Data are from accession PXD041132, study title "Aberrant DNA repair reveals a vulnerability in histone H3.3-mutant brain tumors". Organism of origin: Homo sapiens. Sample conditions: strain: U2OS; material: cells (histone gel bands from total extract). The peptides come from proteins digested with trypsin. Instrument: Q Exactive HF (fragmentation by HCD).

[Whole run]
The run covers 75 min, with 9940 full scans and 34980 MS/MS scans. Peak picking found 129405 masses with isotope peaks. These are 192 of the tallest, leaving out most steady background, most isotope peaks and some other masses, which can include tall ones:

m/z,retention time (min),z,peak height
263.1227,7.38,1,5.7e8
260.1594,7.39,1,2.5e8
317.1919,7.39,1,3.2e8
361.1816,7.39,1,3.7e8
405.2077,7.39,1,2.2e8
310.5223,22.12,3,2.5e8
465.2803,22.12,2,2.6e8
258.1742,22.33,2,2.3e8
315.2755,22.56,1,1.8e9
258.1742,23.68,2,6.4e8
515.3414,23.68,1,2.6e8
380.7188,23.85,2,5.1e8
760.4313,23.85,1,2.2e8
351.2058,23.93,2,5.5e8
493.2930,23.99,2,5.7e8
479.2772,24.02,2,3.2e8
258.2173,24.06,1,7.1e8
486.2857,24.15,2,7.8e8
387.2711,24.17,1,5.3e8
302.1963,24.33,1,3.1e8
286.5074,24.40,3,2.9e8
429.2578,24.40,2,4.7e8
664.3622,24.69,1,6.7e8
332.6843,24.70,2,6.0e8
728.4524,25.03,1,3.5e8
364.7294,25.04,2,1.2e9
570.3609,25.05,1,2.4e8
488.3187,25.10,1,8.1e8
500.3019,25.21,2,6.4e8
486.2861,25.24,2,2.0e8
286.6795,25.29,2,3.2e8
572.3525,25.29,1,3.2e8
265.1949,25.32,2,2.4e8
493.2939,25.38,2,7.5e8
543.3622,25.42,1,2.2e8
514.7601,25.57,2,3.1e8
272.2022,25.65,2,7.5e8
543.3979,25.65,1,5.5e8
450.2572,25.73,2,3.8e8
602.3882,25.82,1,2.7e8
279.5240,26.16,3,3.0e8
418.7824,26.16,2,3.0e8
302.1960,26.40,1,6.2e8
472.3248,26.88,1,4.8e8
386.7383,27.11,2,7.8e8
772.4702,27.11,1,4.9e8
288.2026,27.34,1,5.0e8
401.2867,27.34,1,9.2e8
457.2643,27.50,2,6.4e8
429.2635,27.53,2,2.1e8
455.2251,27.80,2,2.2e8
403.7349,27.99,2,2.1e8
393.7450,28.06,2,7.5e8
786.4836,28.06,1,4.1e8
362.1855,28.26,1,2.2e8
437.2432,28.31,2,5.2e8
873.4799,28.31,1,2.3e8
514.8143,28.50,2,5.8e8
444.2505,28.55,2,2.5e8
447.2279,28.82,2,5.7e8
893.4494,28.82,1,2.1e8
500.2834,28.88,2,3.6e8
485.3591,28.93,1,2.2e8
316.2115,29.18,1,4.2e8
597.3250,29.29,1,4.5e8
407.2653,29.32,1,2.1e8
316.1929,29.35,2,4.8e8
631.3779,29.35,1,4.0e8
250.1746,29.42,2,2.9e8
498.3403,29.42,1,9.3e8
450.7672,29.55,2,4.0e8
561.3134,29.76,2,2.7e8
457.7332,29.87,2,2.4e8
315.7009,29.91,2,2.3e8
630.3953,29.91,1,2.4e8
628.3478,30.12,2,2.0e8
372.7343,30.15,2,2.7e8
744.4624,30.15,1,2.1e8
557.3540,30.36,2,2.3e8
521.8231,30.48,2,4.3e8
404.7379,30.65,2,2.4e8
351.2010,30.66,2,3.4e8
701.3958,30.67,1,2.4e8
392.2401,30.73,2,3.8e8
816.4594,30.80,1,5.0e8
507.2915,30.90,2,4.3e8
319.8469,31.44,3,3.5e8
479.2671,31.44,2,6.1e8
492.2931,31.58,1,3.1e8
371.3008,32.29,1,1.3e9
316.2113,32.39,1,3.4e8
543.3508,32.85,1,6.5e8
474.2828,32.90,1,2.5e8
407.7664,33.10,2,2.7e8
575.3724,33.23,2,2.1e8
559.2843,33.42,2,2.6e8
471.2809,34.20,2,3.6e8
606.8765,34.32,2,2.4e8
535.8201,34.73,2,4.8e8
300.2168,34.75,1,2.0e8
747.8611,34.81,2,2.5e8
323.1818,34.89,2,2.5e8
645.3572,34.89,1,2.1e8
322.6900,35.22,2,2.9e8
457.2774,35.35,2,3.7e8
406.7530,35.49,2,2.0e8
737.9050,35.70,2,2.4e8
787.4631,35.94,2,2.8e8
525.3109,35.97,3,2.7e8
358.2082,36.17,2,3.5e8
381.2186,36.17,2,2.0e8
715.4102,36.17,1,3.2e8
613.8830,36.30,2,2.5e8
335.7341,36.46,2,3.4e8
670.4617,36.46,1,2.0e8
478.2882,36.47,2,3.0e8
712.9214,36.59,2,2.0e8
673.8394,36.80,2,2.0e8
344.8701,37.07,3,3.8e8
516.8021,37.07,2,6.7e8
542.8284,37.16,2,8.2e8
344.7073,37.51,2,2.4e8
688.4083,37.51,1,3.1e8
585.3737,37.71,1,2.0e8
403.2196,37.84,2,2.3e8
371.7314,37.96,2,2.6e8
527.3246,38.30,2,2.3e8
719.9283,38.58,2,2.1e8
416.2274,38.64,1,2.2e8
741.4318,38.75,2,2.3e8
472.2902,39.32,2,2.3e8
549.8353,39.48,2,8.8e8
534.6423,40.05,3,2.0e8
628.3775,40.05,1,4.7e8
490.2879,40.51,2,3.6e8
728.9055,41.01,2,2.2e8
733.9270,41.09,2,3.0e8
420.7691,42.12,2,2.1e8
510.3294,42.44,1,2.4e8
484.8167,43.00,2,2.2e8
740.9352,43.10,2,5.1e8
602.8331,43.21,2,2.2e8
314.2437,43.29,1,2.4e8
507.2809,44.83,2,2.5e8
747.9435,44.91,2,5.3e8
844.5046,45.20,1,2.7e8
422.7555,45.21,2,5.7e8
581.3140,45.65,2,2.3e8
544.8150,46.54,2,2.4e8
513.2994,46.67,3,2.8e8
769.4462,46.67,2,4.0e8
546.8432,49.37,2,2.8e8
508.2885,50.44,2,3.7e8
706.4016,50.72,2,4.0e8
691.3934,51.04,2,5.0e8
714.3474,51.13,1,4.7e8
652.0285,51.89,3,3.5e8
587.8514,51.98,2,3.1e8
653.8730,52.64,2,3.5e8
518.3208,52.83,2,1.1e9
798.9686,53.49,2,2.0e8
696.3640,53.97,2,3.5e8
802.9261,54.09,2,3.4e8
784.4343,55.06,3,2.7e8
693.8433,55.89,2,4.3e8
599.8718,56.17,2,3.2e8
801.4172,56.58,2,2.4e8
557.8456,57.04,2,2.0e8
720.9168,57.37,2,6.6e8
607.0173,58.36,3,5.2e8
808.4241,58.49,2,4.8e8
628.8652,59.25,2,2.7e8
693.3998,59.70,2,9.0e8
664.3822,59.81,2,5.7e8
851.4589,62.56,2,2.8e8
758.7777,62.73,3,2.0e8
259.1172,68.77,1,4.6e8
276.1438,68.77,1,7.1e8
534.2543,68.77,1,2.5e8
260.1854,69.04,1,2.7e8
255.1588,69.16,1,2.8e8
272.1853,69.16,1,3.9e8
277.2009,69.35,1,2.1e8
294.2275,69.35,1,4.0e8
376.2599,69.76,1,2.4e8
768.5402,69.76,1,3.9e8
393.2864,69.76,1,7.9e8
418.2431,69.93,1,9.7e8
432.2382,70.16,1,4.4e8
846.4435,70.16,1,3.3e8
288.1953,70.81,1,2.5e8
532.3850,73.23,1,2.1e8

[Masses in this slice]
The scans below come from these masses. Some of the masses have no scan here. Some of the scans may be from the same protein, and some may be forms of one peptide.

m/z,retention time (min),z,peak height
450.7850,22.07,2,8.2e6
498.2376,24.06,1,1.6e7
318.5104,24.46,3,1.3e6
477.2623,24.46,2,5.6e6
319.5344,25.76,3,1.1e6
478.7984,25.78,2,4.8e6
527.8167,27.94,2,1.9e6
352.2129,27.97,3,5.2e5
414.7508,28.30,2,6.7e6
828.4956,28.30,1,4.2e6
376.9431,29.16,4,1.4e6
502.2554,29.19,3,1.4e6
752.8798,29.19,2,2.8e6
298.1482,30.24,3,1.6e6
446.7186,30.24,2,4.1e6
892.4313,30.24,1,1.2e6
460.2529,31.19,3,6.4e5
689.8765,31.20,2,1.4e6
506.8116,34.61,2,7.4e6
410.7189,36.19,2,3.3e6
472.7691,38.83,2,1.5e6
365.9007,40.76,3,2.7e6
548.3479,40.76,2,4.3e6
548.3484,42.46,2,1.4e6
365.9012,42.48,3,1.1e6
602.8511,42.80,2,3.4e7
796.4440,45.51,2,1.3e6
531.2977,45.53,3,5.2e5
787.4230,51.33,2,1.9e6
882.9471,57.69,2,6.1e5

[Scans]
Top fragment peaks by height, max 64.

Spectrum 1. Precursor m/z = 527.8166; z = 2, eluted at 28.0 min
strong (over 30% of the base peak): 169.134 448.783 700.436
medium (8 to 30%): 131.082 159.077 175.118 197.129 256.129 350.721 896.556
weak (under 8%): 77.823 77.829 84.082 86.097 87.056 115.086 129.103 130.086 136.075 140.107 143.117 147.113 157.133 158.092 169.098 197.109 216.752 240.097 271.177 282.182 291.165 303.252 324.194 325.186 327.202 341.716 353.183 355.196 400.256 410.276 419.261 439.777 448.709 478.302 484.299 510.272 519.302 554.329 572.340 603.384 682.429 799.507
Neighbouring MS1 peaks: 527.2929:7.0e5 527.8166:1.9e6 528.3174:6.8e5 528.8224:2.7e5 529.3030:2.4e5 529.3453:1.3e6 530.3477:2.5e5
Assignment: SAPVPK[Propionyl]KGSK
Confidence: 90%
Source protein: Histone H2B type 1-M (H2BC14, Q99879)
Peaks accounted for: y1 at 147.113 | y3 at 291.165 | y4 at 419.261 | y5 at 603.384 | y6 at 700.436 | y6(2+) at 350.721 | y7 at 799.507 | y7(2+) at 400.256 | y8 at 896.556 | y8(2+) at 448.783 | y9(2+) at 484.299 | b2 at 159.077 | b3 at 256.129 | b4 at 355.196 | y1-18 at 129.103 | y1-17 at 130.086 | y6-18 at 682.429 | y6-18(2+) at 341.716 | y8-18(2+) at 439.777 | a2 at 131.082 | a4 at 327.202 | parent-17(2+) at 519.302 | int. AP at 169.098 | int. PV-28 at 169.134 | int. PV at 197.129 | int. PK[Propionyl] at 282.182 | int. PK[Propionyl]K at 410.276 | int. PVPK[Propionyl] at 478.302 | int. PK[Propionyl]KGS at 554.329 | imm. K-17 at 84.082

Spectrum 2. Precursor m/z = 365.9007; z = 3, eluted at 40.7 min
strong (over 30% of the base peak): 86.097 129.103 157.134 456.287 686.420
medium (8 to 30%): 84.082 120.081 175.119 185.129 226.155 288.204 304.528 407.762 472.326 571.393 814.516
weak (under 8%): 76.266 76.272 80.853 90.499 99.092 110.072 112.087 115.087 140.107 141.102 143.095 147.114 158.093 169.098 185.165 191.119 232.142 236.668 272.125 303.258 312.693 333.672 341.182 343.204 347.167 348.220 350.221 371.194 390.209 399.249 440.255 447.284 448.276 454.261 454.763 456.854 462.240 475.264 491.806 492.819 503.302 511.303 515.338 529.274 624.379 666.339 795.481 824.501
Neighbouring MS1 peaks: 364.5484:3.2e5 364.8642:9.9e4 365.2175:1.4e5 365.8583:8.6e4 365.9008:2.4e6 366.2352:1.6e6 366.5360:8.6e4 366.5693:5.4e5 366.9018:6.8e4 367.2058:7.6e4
Assignment: LAPKDVK[Propionyl]IR
Confidence: 90%
Source protein: Alpha-centractin (ACTR1A, P61163)
Peaks accounted for: y1 at 175.119 | y2 at 288.204 | y3 at 472.326 | y3(2+) at 236.668 | y4 at 571.393 | y5 at 686.420 | y6 at 814.516 | y6(2+) at 407.762 | y7(2+) at 456.287 | y7(3+) at 304.528 | y8(2+) at 491.806 | b2 at 185.129 | b6 at 624.379 | b6(2+) at 312.693 | y1-17 at 158.093 | y6-17(2+) at 399.249 | y7-18(2+) at 447.284 | a2 at 157.134 | int. AP-28 at 141.102 | int. AP at 169.098 | int. PK at 226.155 | int. PKD at 341.182 | int. PKDV at 440.255 | imm. K-17 at 84.082 | imm. L/I at 86.097 | imm. R-17 at 112.087

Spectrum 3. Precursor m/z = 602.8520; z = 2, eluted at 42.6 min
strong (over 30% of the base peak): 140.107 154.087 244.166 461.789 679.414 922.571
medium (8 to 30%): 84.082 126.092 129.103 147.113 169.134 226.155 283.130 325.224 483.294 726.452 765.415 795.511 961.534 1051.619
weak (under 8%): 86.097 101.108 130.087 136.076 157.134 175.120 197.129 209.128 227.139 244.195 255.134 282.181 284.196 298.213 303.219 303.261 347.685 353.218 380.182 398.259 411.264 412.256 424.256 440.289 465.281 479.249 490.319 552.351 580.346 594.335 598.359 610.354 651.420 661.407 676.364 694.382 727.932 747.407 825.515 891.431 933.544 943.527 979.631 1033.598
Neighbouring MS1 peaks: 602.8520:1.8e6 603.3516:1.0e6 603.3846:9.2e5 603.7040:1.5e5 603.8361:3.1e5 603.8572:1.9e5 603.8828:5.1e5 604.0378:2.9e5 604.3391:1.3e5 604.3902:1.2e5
Assignment: unknown

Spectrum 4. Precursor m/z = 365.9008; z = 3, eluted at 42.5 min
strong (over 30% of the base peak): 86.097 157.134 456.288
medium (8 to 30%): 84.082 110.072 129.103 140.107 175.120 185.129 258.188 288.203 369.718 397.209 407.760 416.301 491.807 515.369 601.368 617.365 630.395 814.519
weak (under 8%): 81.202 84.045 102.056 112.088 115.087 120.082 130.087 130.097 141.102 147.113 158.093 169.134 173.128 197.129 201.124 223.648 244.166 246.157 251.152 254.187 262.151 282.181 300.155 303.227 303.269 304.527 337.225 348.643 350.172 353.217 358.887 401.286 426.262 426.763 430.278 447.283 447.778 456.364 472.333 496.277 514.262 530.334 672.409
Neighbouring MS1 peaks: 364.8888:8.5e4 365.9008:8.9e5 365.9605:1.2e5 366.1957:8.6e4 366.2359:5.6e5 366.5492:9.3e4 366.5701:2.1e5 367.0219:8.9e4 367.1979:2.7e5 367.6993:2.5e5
The same precursor as scan 2, but 2 min later. A modification may sit on another residue here, which would move the fragments between the two sites. Shared peaks include scan 2's b2, y1, y2, y6, y6(2+), y7(2+), y7(3+) and y8(2+).
Assignment: LAPK[Propionyl]DVKIR
Confidence: 90%
Source protein: Alpha-centractin (ACTR1A, P61163)
Peaks accounted for: y1 at 175.120 | y2 at 288.203 | y3 at 416.301 | y4 at 515.369 | y4(2+) at 258.188 | y5 at 630.395 | y6 at 814.519 | y6(2+) at 407.760 | y7(2+) at 456.288 | y7(3+) at 304.527 | y8(2+) at 491.807 | b2 at 185.129 | b3 at 282.181 | y1-17 at 158.093 | y7-18(2+) at 447.283 | y7-17(2+) at 447.778 | a2 at 157.134 | a3 at 254.187 | int. K[Propionyl]D at 300.155 | int. APK[Propionyl] at 353.217 | int. PK[Propionyl]D at 397.209 | int. PK[Propionyl]DV at 496.277 | imm. K-17 at 84.082 | imm. L/I at 86.097 | imm. R-17 at 112.088

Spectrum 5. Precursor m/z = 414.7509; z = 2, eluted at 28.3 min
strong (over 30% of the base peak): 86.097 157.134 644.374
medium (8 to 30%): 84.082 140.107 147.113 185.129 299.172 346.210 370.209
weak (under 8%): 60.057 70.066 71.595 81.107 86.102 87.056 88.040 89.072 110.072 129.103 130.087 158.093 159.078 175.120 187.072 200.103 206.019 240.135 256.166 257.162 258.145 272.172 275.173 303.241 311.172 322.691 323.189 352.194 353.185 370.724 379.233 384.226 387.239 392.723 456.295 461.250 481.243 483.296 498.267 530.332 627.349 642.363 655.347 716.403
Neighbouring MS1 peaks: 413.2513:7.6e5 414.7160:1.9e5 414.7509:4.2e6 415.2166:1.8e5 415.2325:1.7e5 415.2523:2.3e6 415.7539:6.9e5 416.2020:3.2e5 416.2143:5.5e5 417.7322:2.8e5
Assignment: AINK[Propionyl]AQK
Confidence: 90%
Source protein: Histone H2B type 1-M (H2BC14, Q99879)
Peaks accounted for: y1 at 147.113 | y2 at 275.173 | y3 at 346.210 | y4 at 530.332 | y5 at 644.374 | y5(2+) at 322.691 | y6(2+) at 379.233 | b2 at 185.129 | b3 at 299.172 | b4 at 483.296 | y1-18 at 129.103 | y1-17 at 130.087 | y2-18 at 257.162 | y2-17 at 258.145 | y5-17 at 627.349 | y6-17(2+) at 370.724 | a2 at 157.134 | int. AQ at 200.103 | int. K[Propionyl]A at 256.166 | int. NK[Propionyl]A at 370.209 | int. K[Propionyl]AQ at 384.226 | int. NK[Propionyl]AQ at 498.267 | imm. K-17 at 84.082 | imm. L/I at 86.097 | imm. N at 87.056

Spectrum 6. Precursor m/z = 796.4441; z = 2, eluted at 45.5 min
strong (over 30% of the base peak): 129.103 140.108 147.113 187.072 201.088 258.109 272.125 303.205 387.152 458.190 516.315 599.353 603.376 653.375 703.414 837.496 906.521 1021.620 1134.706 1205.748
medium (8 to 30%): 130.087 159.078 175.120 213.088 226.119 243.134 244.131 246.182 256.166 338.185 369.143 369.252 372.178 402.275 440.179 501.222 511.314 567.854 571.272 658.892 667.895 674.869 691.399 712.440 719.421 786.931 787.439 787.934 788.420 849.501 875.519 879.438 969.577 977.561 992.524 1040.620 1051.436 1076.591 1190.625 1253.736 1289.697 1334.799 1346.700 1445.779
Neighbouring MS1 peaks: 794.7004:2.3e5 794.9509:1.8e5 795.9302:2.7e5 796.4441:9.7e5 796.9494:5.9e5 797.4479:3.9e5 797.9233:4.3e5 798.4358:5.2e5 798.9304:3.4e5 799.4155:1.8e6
Assignment: DAAEAIK[Propionyl]K[Propionyl]HNVGVK
Confidence: 90%
Source protein: Isocitrate dehydrogenase [NADP] cytoplasmic (IDH1, O75874)
Peaks accounted for: y1 at 147.113 | y2 at 246.182 | y3 at 303.205 | y4 at 402.275 | y5 at 516.315 | y6 at 653.375 | y7 at 837.496 | y8 at 1021.620 | y8(2+) at 511.314 | y9 at 1134.706 | y9(2+) at 567.854 | y10 at 1205.748 | y10(2+) at 603.376 | y11(2+) at 667.895 | y12(2+) at 703.414 | b2 at 187.072 | b3 at 258.109 | b4 at 387.152 | b5 at 458.190 | b6 at 571.272 | b10 at 1190.625 | b11 at 1289.697 | b12 at 1346.700 | b13 at 1445.779 | y1-18 at 129.103 | y1-17 at 130.087 | y11-18(2+) at 658.892 | b4-18 at 369.143 | b5-18 at 440.179 | a2 at 159.078 | parent-18(2+) at 787.439 | parent-17(2+) at 787.934 | int. AE at 201.088 | int. VGV at 256.166 | int. AAE at 272.125 | int. K[Propionyl]K[Propionyl] at 369.252

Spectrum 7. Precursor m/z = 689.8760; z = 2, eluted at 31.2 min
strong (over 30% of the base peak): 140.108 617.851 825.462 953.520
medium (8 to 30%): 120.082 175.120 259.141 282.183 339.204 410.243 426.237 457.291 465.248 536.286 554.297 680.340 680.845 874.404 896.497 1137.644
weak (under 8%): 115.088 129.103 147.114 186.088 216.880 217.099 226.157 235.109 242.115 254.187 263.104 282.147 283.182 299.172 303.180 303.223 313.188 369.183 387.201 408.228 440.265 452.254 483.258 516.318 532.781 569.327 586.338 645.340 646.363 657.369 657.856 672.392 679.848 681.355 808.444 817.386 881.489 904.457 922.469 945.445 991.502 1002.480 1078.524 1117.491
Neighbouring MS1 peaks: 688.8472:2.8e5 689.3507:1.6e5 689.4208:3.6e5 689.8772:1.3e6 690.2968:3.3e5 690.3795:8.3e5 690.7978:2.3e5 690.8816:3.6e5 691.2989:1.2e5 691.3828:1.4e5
Assignment: SGPK[Propionyl]GAPAAEPGKR
Confidence: 90%
Source protein: Inhibitor of nuclear factor kappa-B kinase-interacting protein (IKBIP, Q70UQ0)
Peaks accounted for: y1 at 175.120 | y4 at 457.291 | y5 at 586.338 | y6 at 657.369 | y8 at 825.462 | y9 at 896.497 | y10 at 953.520 | y11 at 1137.644 | y11(2+) at 569.327 | y12(2+) at 617.851 | y13(2+) at 646.363 | b3 at 242.115 | b4 at 426.237 | b5 at 483.258 | b6 at 554.297 | b10 at 922.469 | y4-17 at 440.265 | y8-17 at 808.444 | b4-18 at 408.228 | b5-18 at 465.248 | b6-18 at 536.286 | b10-18 at 904.457 | int. PK[Propionyl]-28 at 254.187 | int. PK[Propionyl] at 282.183 | int. K[Propionyl]GA at 313.188 | int. GPK[Propionyl] at 339.204 | int. PK[Propionyl]GA at 410.243

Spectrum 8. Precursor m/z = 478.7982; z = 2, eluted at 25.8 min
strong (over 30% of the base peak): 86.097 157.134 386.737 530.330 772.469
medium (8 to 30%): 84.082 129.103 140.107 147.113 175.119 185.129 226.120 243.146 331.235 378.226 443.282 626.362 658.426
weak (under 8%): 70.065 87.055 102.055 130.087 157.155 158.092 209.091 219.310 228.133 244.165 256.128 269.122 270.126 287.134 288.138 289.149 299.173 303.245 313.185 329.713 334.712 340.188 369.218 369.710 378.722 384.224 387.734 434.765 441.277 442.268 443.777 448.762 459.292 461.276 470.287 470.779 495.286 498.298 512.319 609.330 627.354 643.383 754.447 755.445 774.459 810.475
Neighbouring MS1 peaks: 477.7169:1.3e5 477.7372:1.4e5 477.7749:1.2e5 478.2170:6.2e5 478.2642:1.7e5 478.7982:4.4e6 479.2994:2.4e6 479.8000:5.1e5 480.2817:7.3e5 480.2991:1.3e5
Relative to scan 5, the neutral mass is about 128.09 Da heavier. Shared peaks include scan 5's b2, b3 and y1. Shifted by that mass, divided by the ion's charge: that scan's y4 to 658.426 (y5 here), y5 to 772.469 (y6 here), y5(2+) to 386.737 (y6(2+) here), y6(2+) to 443.282 (y7(2+) here).
Assignment: AINKAQK[Propionyl]K
Confidence: 90%
Source protein: Histone H2B type 1-M (H2BC14, Q99879)
Peaks accounted for: y1 at 147.113 | y2 at 331.235 | y3 at 459.292 | y4 at 530.330 | y5 at 658.426 | y5(2+) at 329.713 | y6 at 772.469 | y6(2+) at 386.737 | y7(2+) at 443.282 | b2 at 185.129 | b3 at 299.173 | b6 at 626.362 | b7 at 810.475 | y1-18 at 129.103 | y1-17 at 130.087 | y3-17 at 442.268 | y4-18 at 512.319 | y6-17 at 755.445 | y6-17(2+) at 378.226 | y7-17(2+) at 434.765 | b6-17 at 609.330 | a2 at 157.134 | parent-17(2+) at 470.287 | int. IN at 228.133 | int. NK at 243.146 | int. QK[Propionyl] at 313.185 | int. AQK[Propionyl] at 384.224 | imm. K-17 at 84.082 | imm. L/I at 86.097 | imm. N at 87.055

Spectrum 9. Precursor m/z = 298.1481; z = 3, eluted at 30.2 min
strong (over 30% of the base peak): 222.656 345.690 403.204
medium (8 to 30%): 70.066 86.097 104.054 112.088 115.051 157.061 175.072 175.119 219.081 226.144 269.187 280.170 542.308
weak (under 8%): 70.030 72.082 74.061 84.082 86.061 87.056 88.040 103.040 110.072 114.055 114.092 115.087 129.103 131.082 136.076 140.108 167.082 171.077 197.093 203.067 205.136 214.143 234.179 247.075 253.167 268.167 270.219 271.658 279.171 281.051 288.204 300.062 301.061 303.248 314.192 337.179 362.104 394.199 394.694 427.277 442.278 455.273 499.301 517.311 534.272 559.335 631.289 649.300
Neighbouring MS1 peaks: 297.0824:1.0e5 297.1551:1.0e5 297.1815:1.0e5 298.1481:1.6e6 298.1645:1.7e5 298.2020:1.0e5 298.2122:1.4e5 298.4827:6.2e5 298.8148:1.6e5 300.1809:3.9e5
Assignment: SDMDLRR
Confidence: 99%
Source protein: Alpha-centractin (ACTR1A, P61163) (or a close relative)
Peaks accounted for: y1 at 175.119 | y3(2+) at 222.656 | y4 at 559.335 | y4(2+) at 280.170 | y5(2+) at 345.690 | y6(2+) at 403.204 | b2 at 203.067 | y2-17 at 314.192 | y3-17 at 427.277 | y3-17(2+) at 214.143 | y4-17 at 542.308 | y4-17(2+) at 271.658 | y5-17(2+) at 337.179 | y6-18(2+) at 394.199 | y6-17(2+) at 394.694 | a2 at 175.072 | int. DM-28 at 219.081 | int. DM at 247.075 | int. DMD at 362.104 | imm. L/I at 86.097 | imm. D at 88.040 | imm. M at 104.054 | imm. R-17 at 112.088

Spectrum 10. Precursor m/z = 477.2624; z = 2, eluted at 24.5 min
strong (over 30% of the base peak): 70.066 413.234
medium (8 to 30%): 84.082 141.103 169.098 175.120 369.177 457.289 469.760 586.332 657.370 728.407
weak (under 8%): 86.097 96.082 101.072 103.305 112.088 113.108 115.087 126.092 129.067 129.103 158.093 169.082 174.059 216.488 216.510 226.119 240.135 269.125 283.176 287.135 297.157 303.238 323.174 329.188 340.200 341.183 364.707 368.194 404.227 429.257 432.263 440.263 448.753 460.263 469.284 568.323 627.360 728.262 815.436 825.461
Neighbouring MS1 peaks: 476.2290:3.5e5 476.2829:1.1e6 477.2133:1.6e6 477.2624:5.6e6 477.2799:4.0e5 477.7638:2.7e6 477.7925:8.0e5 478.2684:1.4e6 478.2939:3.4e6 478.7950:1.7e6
Against scan 7, the neutral mass is about 425.23 Da lighter. Shared peaks include scan 7's y1, y4, y5, y6 and y8. Shifted by that mass: scan 7's b6 to 129.067 (b2 here).
Assignment: GAPAAEPGKR
Confidence: 99%
Source protein: Inhibitor of nuclear factor kappa-B kinase-interacting protein (IKBIP, Q70UQ0)
Peaks accounted for: y1 at 175.120 | y4 at 457.289 | y5 at 586.332 | y6 at 657.370 | y6(2+) at 329.188 | y7 at 728.407 | y7(2+) at 364.707 | y8 at 825.461 | y8(2+) at 413.234 | y9(2+) at 448.753 | b2 at 129.067 | b3 at 226.119 | b4 at 297.157 | b5 at 368.194 | y1-17 at 158.093 | y4-17 at 440.263 | y5-18 at 568.323 | y8-18(2+) at 404.227 | a2 at 101.072 | a5 at 340.200 | int. AP-28 at 141.103 | int. AP at 169.098 | int. APA at 240.135 | int. PGK at 283.176 | int. PAAE at 369.177 | imm. P at 70.066 | imm. K-17 at 84.082 | imm. R-17 at 112.088

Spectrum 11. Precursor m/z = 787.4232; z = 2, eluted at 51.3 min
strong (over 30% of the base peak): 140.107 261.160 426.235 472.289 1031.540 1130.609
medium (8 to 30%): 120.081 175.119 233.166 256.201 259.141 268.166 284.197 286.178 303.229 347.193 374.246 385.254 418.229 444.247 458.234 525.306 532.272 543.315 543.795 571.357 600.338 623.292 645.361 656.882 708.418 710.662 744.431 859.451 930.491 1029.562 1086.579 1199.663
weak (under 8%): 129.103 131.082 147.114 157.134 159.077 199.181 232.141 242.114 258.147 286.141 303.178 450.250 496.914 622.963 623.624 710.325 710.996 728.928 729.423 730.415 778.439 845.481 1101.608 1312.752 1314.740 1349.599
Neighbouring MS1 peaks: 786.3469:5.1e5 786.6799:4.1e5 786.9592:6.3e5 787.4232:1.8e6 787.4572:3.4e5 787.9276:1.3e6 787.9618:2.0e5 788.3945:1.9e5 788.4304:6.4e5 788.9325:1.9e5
Assignment: SATK[Propionyl]VTADVINAAEK
Confidence: 90%
Source protein: D-3-phosphoglycerate dehydrogenase (PHGDH, O43175)
Peaks accounted for: y1 at 147.114 | y3 at 347.193 | y4 at 418.229 | y5 at 532.272 | y6 at 645.361 | y7 at 744.431 | y8 at 859.451 | y9 at 930.491 | y10 at 1031.540 | y11 at 1130.609 | y12 at 1314.740 | b2 at 159.077 | b4 at 444.247 | b5 at 543.315 | y1-18 at 129.103 | y2-18 at 258.147 | b3-18 at 242.114 | b4-18 at 426.235 | b5-18 at 525.306 | a2 at 131.082 | int. ADV at 286.141

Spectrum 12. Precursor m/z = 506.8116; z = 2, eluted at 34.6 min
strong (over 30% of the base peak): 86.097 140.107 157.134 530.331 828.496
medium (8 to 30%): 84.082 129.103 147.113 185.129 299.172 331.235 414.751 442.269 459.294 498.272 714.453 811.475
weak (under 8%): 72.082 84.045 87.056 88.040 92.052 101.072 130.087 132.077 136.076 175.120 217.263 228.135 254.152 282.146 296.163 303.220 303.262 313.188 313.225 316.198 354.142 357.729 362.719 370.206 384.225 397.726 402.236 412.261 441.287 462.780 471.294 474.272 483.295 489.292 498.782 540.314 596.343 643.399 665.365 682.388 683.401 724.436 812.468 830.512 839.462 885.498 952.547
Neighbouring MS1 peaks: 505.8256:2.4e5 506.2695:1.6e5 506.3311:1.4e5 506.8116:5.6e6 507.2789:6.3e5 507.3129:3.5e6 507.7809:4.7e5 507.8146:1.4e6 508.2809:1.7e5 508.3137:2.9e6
Relative to scan 8, the neutral mass is about 56.03 Da heavier. Recurring here: that scan's b2, b3, y1, y2, y3 and y4. Moved by the same mass, divided by the ion's charge: that scan's b6 to 682.388, y5 to 714.453, y5(2+) to 357.729, y6 to 828.496, y6(2+) to 414.751.
Assignment: AINK[Propionyl]AQK[Propionyl]K
Confidence: 90%
Source protein: Histone H2B type 1-M (H2BC14, Q99879)
Peaks accounted for: y1 at 147.113 | y2 at 331.235 | y3 at 459.294 | y4 at 530.331 | y5 at 714.453 | y5(2+) at 357.729 | y6 at 828.496 | y6(2+) at 414.751 | y7(2+) at 471.294 | b2 at 185.129 | b3 at 299.172 | b4 at 483.295 | b6 at 682.388 | y1-18 at 129.103 | y1-17 at 130.087 | y2-18 at 313.225 | y3-17 at 442.269 | y6-17 at 811.475 | y7-17(2+) at 462.780 | b3-17 at 282.146 | b6-17 at 665.365 | a2 at 157.134 | int. IN at 228.135 | int. QK[Propionyl] at 313.188 | int. NK[Propionyl]A at 370.206 | int. K[Propionyl]AQ at 384.225 | int. NK[Propionyl]AQ at 498.272 | imm. Q-17 at 84.045 | imm. K-17 at 84.082 | imm. L/I at 86.097 | imm. N at 87.056 | imm. Q at 101.072

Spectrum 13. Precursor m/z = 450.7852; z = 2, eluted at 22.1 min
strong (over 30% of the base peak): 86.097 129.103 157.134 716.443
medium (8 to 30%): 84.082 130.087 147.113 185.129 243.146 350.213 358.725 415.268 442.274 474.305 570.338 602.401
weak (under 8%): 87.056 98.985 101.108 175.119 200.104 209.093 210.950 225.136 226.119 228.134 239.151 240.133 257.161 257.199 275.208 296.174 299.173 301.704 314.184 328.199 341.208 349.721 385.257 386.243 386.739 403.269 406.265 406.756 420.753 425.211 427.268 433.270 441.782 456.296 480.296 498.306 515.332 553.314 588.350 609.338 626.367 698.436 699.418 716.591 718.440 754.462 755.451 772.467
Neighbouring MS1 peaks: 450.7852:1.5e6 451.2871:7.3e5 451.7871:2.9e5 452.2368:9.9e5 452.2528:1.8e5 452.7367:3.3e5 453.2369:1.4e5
Against scan 8, the neutral mass is about 56.03 Da lighter. Recurring here: that scan's b2, b3, b6 and y1. Moved by the same mass: scan 8's b7 to 754.462, y2 to 275.208, y3 to 403.269, y4 to 474.305, y5 to 602.401.
Assignment: AINKAQKK
Confidence: 99%
Source protein: Histone H2B type 1-M (H2BC14, Q99879)
Peaks accounted for: y1 at 147.113 | y2 at 275.208 | y3 at 403.269 | y4 at 474.305 | y5 at 602.401 | y5(2+) at 301.704 | y6 at 716.443 | y6(2+) at 358.725 | y7(2+) at 415.268 | b2 at 185.129 | b3 at 299.173 | b4 at 427.268 | b5 at 498.306 | b6 at 626.367 | b7 at 754.462 | y1-18 at 129.103 | y1-17 at 130.087 | y2-18 at 257.199 | y3-18 at 385.257 | y3-17 at 386.243 | y4-18 at 456.296 | y6-17 at 699.418 | y6-17(2+) at 350.213 | y7-17(2+) at 406.756 | b5-18 at 480.296 | b6-17 at 609.338 | a2 at 157.134 | parent-18(2+) at 441.782 | parent-17(2+) at 442.274 | int. AQ at 200.104 | int. IN at 228.134 | int. NK at 243.146 | int. QK at 257.161 | int. NKA at 314.184 | int. KAQ at 328.199 | imm. K-17 at 84.082 | imm. L/I at 86.097 | imm. N at 87.056 | imm. K at 101.108

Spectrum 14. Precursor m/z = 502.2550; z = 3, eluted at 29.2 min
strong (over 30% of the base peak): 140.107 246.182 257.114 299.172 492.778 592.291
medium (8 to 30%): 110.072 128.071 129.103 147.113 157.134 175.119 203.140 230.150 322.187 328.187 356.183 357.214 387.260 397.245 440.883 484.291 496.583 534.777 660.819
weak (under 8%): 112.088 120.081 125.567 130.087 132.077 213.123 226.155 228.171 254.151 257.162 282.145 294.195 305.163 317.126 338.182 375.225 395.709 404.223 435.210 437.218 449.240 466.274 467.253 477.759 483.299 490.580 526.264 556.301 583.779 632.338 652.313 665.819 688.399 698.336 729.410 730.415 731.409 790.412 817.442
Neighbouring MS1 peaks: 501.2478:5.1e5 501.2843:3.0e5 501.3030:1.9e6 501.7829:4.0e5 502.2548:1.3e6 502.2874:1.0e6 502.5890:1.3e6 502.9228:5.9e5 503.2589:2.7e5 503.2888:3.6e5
Assignment: K[Propionyl]HDNFPHNQRR
Confidence: 85%
Source protein: Translin-associated protein X (TSNAX, Q99598)
Peaks accounted for: y1 at 175.119 | y6(2+) at 404.223 | y7(2+) at 477.759 | y8(2+) at 534.777 | y9(2+) at 592.291 | y10(2+) at 660.819 | y10(3+) at 440.883 | b2 at 322.187 | b3 at 437.218 | b5 at 698.336 | b10(2+) at 665.819 | y4-17 at 556.301 | y6-17 at 790.412 | y6-17(2+) at 395.709 | y8-17(2+) at 526.264 | y9-17(2+) at 583.779 | y10-17(2+) at 652.313 | b2-17 at 305.163 | a1 at 157.134 | a2 at 294.195 | parent-17(3+) at 496.583 | imm. H at 110.072 | imm. R-17 at 112.088 | imm. F at 120.081

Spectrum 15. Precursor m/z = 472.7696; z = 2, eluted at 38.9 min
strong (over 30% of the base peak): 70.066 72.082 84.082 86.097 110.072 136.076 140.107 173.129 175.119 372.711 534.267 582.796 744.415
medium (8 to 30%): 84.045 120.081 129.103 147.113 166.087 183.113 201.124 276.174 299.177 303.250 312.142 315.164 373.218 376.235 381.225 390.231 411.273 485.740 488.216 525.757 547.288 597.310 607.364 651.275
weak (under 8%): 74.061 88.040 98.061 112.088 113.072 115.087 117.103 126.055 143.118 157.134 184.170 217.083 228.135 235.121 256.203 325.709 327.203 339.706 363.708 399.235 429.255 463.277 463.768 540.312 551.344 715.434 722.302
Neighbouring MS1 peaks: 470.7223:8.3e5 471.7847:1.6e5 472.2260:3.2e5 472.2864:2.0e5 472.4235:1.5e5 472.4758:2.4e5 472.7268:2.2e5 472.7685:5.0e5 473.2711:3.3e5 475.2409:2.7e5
Assignment: SIHRK[Propionyl]TF
Confidence: 85%
Source protein: Alpha-centractin (ACTR1A, P61163)
Peaks accounted for: y1 at 166.087 | y4 at 607.364 | y5 at 744.415 | y5(2+) at 372.711 | y6(2+) at 429.255 | b2 at 201.124 | b5(2+) at 339.706 | b6(2+) at 390.231 | y5-18(2+) at 363.708 | b2-18 at 183.113 | b6-18(2+) at 381.225 | a2 at 173.129 | parent-18(2+) at 463.768 | imm. T at 74.061 | imm. L/I at 86.097 | imm. H at 110.072 | imm. R-17 at 112.088 | imm. F at 120.081

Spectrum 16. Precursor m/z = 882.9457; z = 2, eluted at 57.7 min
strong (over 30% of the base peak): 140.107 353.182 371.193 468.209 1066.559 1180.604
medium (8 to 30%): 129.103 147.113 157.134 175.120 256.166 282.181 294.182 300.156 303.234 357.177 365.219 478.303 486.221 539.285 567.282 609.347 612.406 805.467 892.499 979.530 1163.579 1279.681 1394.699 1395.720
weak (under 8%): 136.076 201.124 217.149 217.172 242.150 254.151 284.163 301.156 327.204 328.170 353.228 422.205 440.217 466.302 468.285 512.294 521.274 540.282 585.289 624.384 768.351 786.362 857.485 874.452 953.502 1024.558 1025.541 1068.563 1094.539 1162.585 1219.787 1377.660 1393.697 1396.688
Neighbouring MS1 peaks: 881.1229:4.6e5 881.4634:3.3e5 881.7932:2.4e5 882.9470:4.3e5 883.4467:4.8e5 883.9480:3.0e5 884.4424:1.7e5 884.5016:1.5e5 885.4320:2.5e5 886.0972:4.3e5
Assignment: EGK[Propionyl]DVNSSSPVMLAFK
Confidence: 90%
Source protein: Translin-associated protein X (TSNAX, Q99598)
Peaks accounted for: y1 at 147.113 | y2 at 294.182 | y3 at 365.219 | y4 at 478.303 | y5 at 609.347 | y7 at 805.467 | y8 at 892.499 | y9 at 979.530 | y10 at 1066.559 | y11 at 1180.604 | y12 at 1279.681 | y13 at 1394.699 | b3 at 371.193 | b4 at 486.221 | b5 at 585.289 | b7 at 786.362 | y1-18 at 129.103 | y11-18 at 1162.585 | y11-17 at 1163.579 | b3-18 at 353.182 | b4-18 at 468.209 | b5-18 at 567.282 | b7-18 at 768.351 | int. GK[Propionyl] at 242.150 | int. SPV at 284.163 | int. K[Propionyl]D at 300.156 | int. PVM at 328.170 | int. GK[Propionyl]D at 357.177 | int. PVMLA at 512.294

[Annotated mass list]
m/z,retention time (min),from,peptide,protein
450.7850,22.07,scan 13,AINKAQKK,H2BC14
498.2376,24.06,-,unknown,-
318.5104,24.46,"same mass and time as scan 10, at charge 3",GAPAAEPGKR,IKBIP
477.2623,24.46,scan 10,GAPAAEPGKR,IKBIP
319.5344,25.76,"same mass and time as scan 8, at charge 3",AINKAQK[Propionyl]K,H2BC14
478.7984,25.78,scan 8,AINKAQK[Propionyl]K,H2BC14
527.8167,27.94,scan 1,SAPVPK[Propionyl]KGSK,H2BC14
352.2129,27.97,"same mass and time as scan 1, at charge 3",SAPVPK[Propionyl]KGSK,H2BC14
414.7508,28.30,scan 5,AINK[Propionyl]AQK,H2BC14
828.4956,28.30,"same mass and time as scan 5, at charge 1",AINK[Propionyl]AQK,H2BC14
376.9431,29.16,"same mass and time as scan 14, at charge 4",K[Propionyl]HDNFPHNQRR,TSNAX
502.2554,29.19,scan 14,K[Propionyl]HDNFPHNQRR,TSNAX
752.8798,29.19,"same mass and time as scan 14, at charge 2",K[Propionyl]HDNFPHNQRR,TSNAX
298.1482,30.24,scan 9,SDMDLRR,ACTR1A (or a close relative)
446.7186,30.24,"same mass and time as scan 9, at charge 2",SDMDLRR,ACTR1A (or a close relative)
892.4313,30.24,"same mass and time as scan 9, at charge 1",SDMDLRR,ACTR1A (or a close relative)
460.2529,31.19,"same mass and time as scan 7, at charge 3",SGPK[Propionyl]GAPAAEPGKR,IKBIP
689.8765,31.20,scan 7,SGPK[Propionyl]GAPAAEPGKR,IKBIP
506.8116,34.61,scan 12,AINK[Propionyl]AQK[Propionyl]K,H2BC14
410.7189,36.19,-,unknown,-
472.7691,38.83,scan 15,SIHRK[Propionyl]TF,ACTR1A
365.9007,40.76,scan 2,LAPKDVK[Propionyl]IR,ACTR1A
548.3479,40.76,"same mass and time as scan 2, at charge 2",LAPKDVK[Propionyl]IR,ACTR1A
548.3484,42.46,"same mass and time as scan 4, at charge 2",LAPK[Propionyl]DVKIR,ACTR1A
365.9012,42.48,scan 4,LAPK[Propionyl]DVKIR,ACTR1A
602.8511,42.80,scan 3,unknown,-
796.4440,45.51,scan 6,DAAEAIK[Propionyl]K[Propionyl]HNVGVK,IDH1
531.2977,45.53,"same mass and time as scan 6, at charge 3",DAAEAIK[Propionyl]K[Propionyl]HNVGVK,IDH1
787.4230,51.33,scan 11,SATK[Propionyl]VTADVINAAEK,PHGDH
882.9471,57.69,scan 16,EGK[Propionyl]DVNSSSPVMLAFK,TSNAX

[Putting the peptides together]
- Scans 1, 5, 8, 12 and 13: 3 peptides of Histone H2B type 1-M (H2BC14, Q99879). These scans cover residues 7-16 and 18-25 of its 126 residues.
- Scans 2, 4, 9 and 15: 3 peptides of Alpha-centractin (ACTR1A, P61163). These scans cover residues 286-292, 321-329 and 370-376 of its 376 residues. 1 of the peptides could also come from a close relative.
- Scans 7 and 10: 2 peptides of Inhibitor of nuclear factor kappa-B kinase-interacting protein (IKBIP, Q70UQ0). These scans cover residues 10-23 of its 350 residues.
- Scans 14 and 16: 2 peptides of Translin-associated protein X (TSNAX, Q99598). These scans cover residues 14-40 of its 290 residues.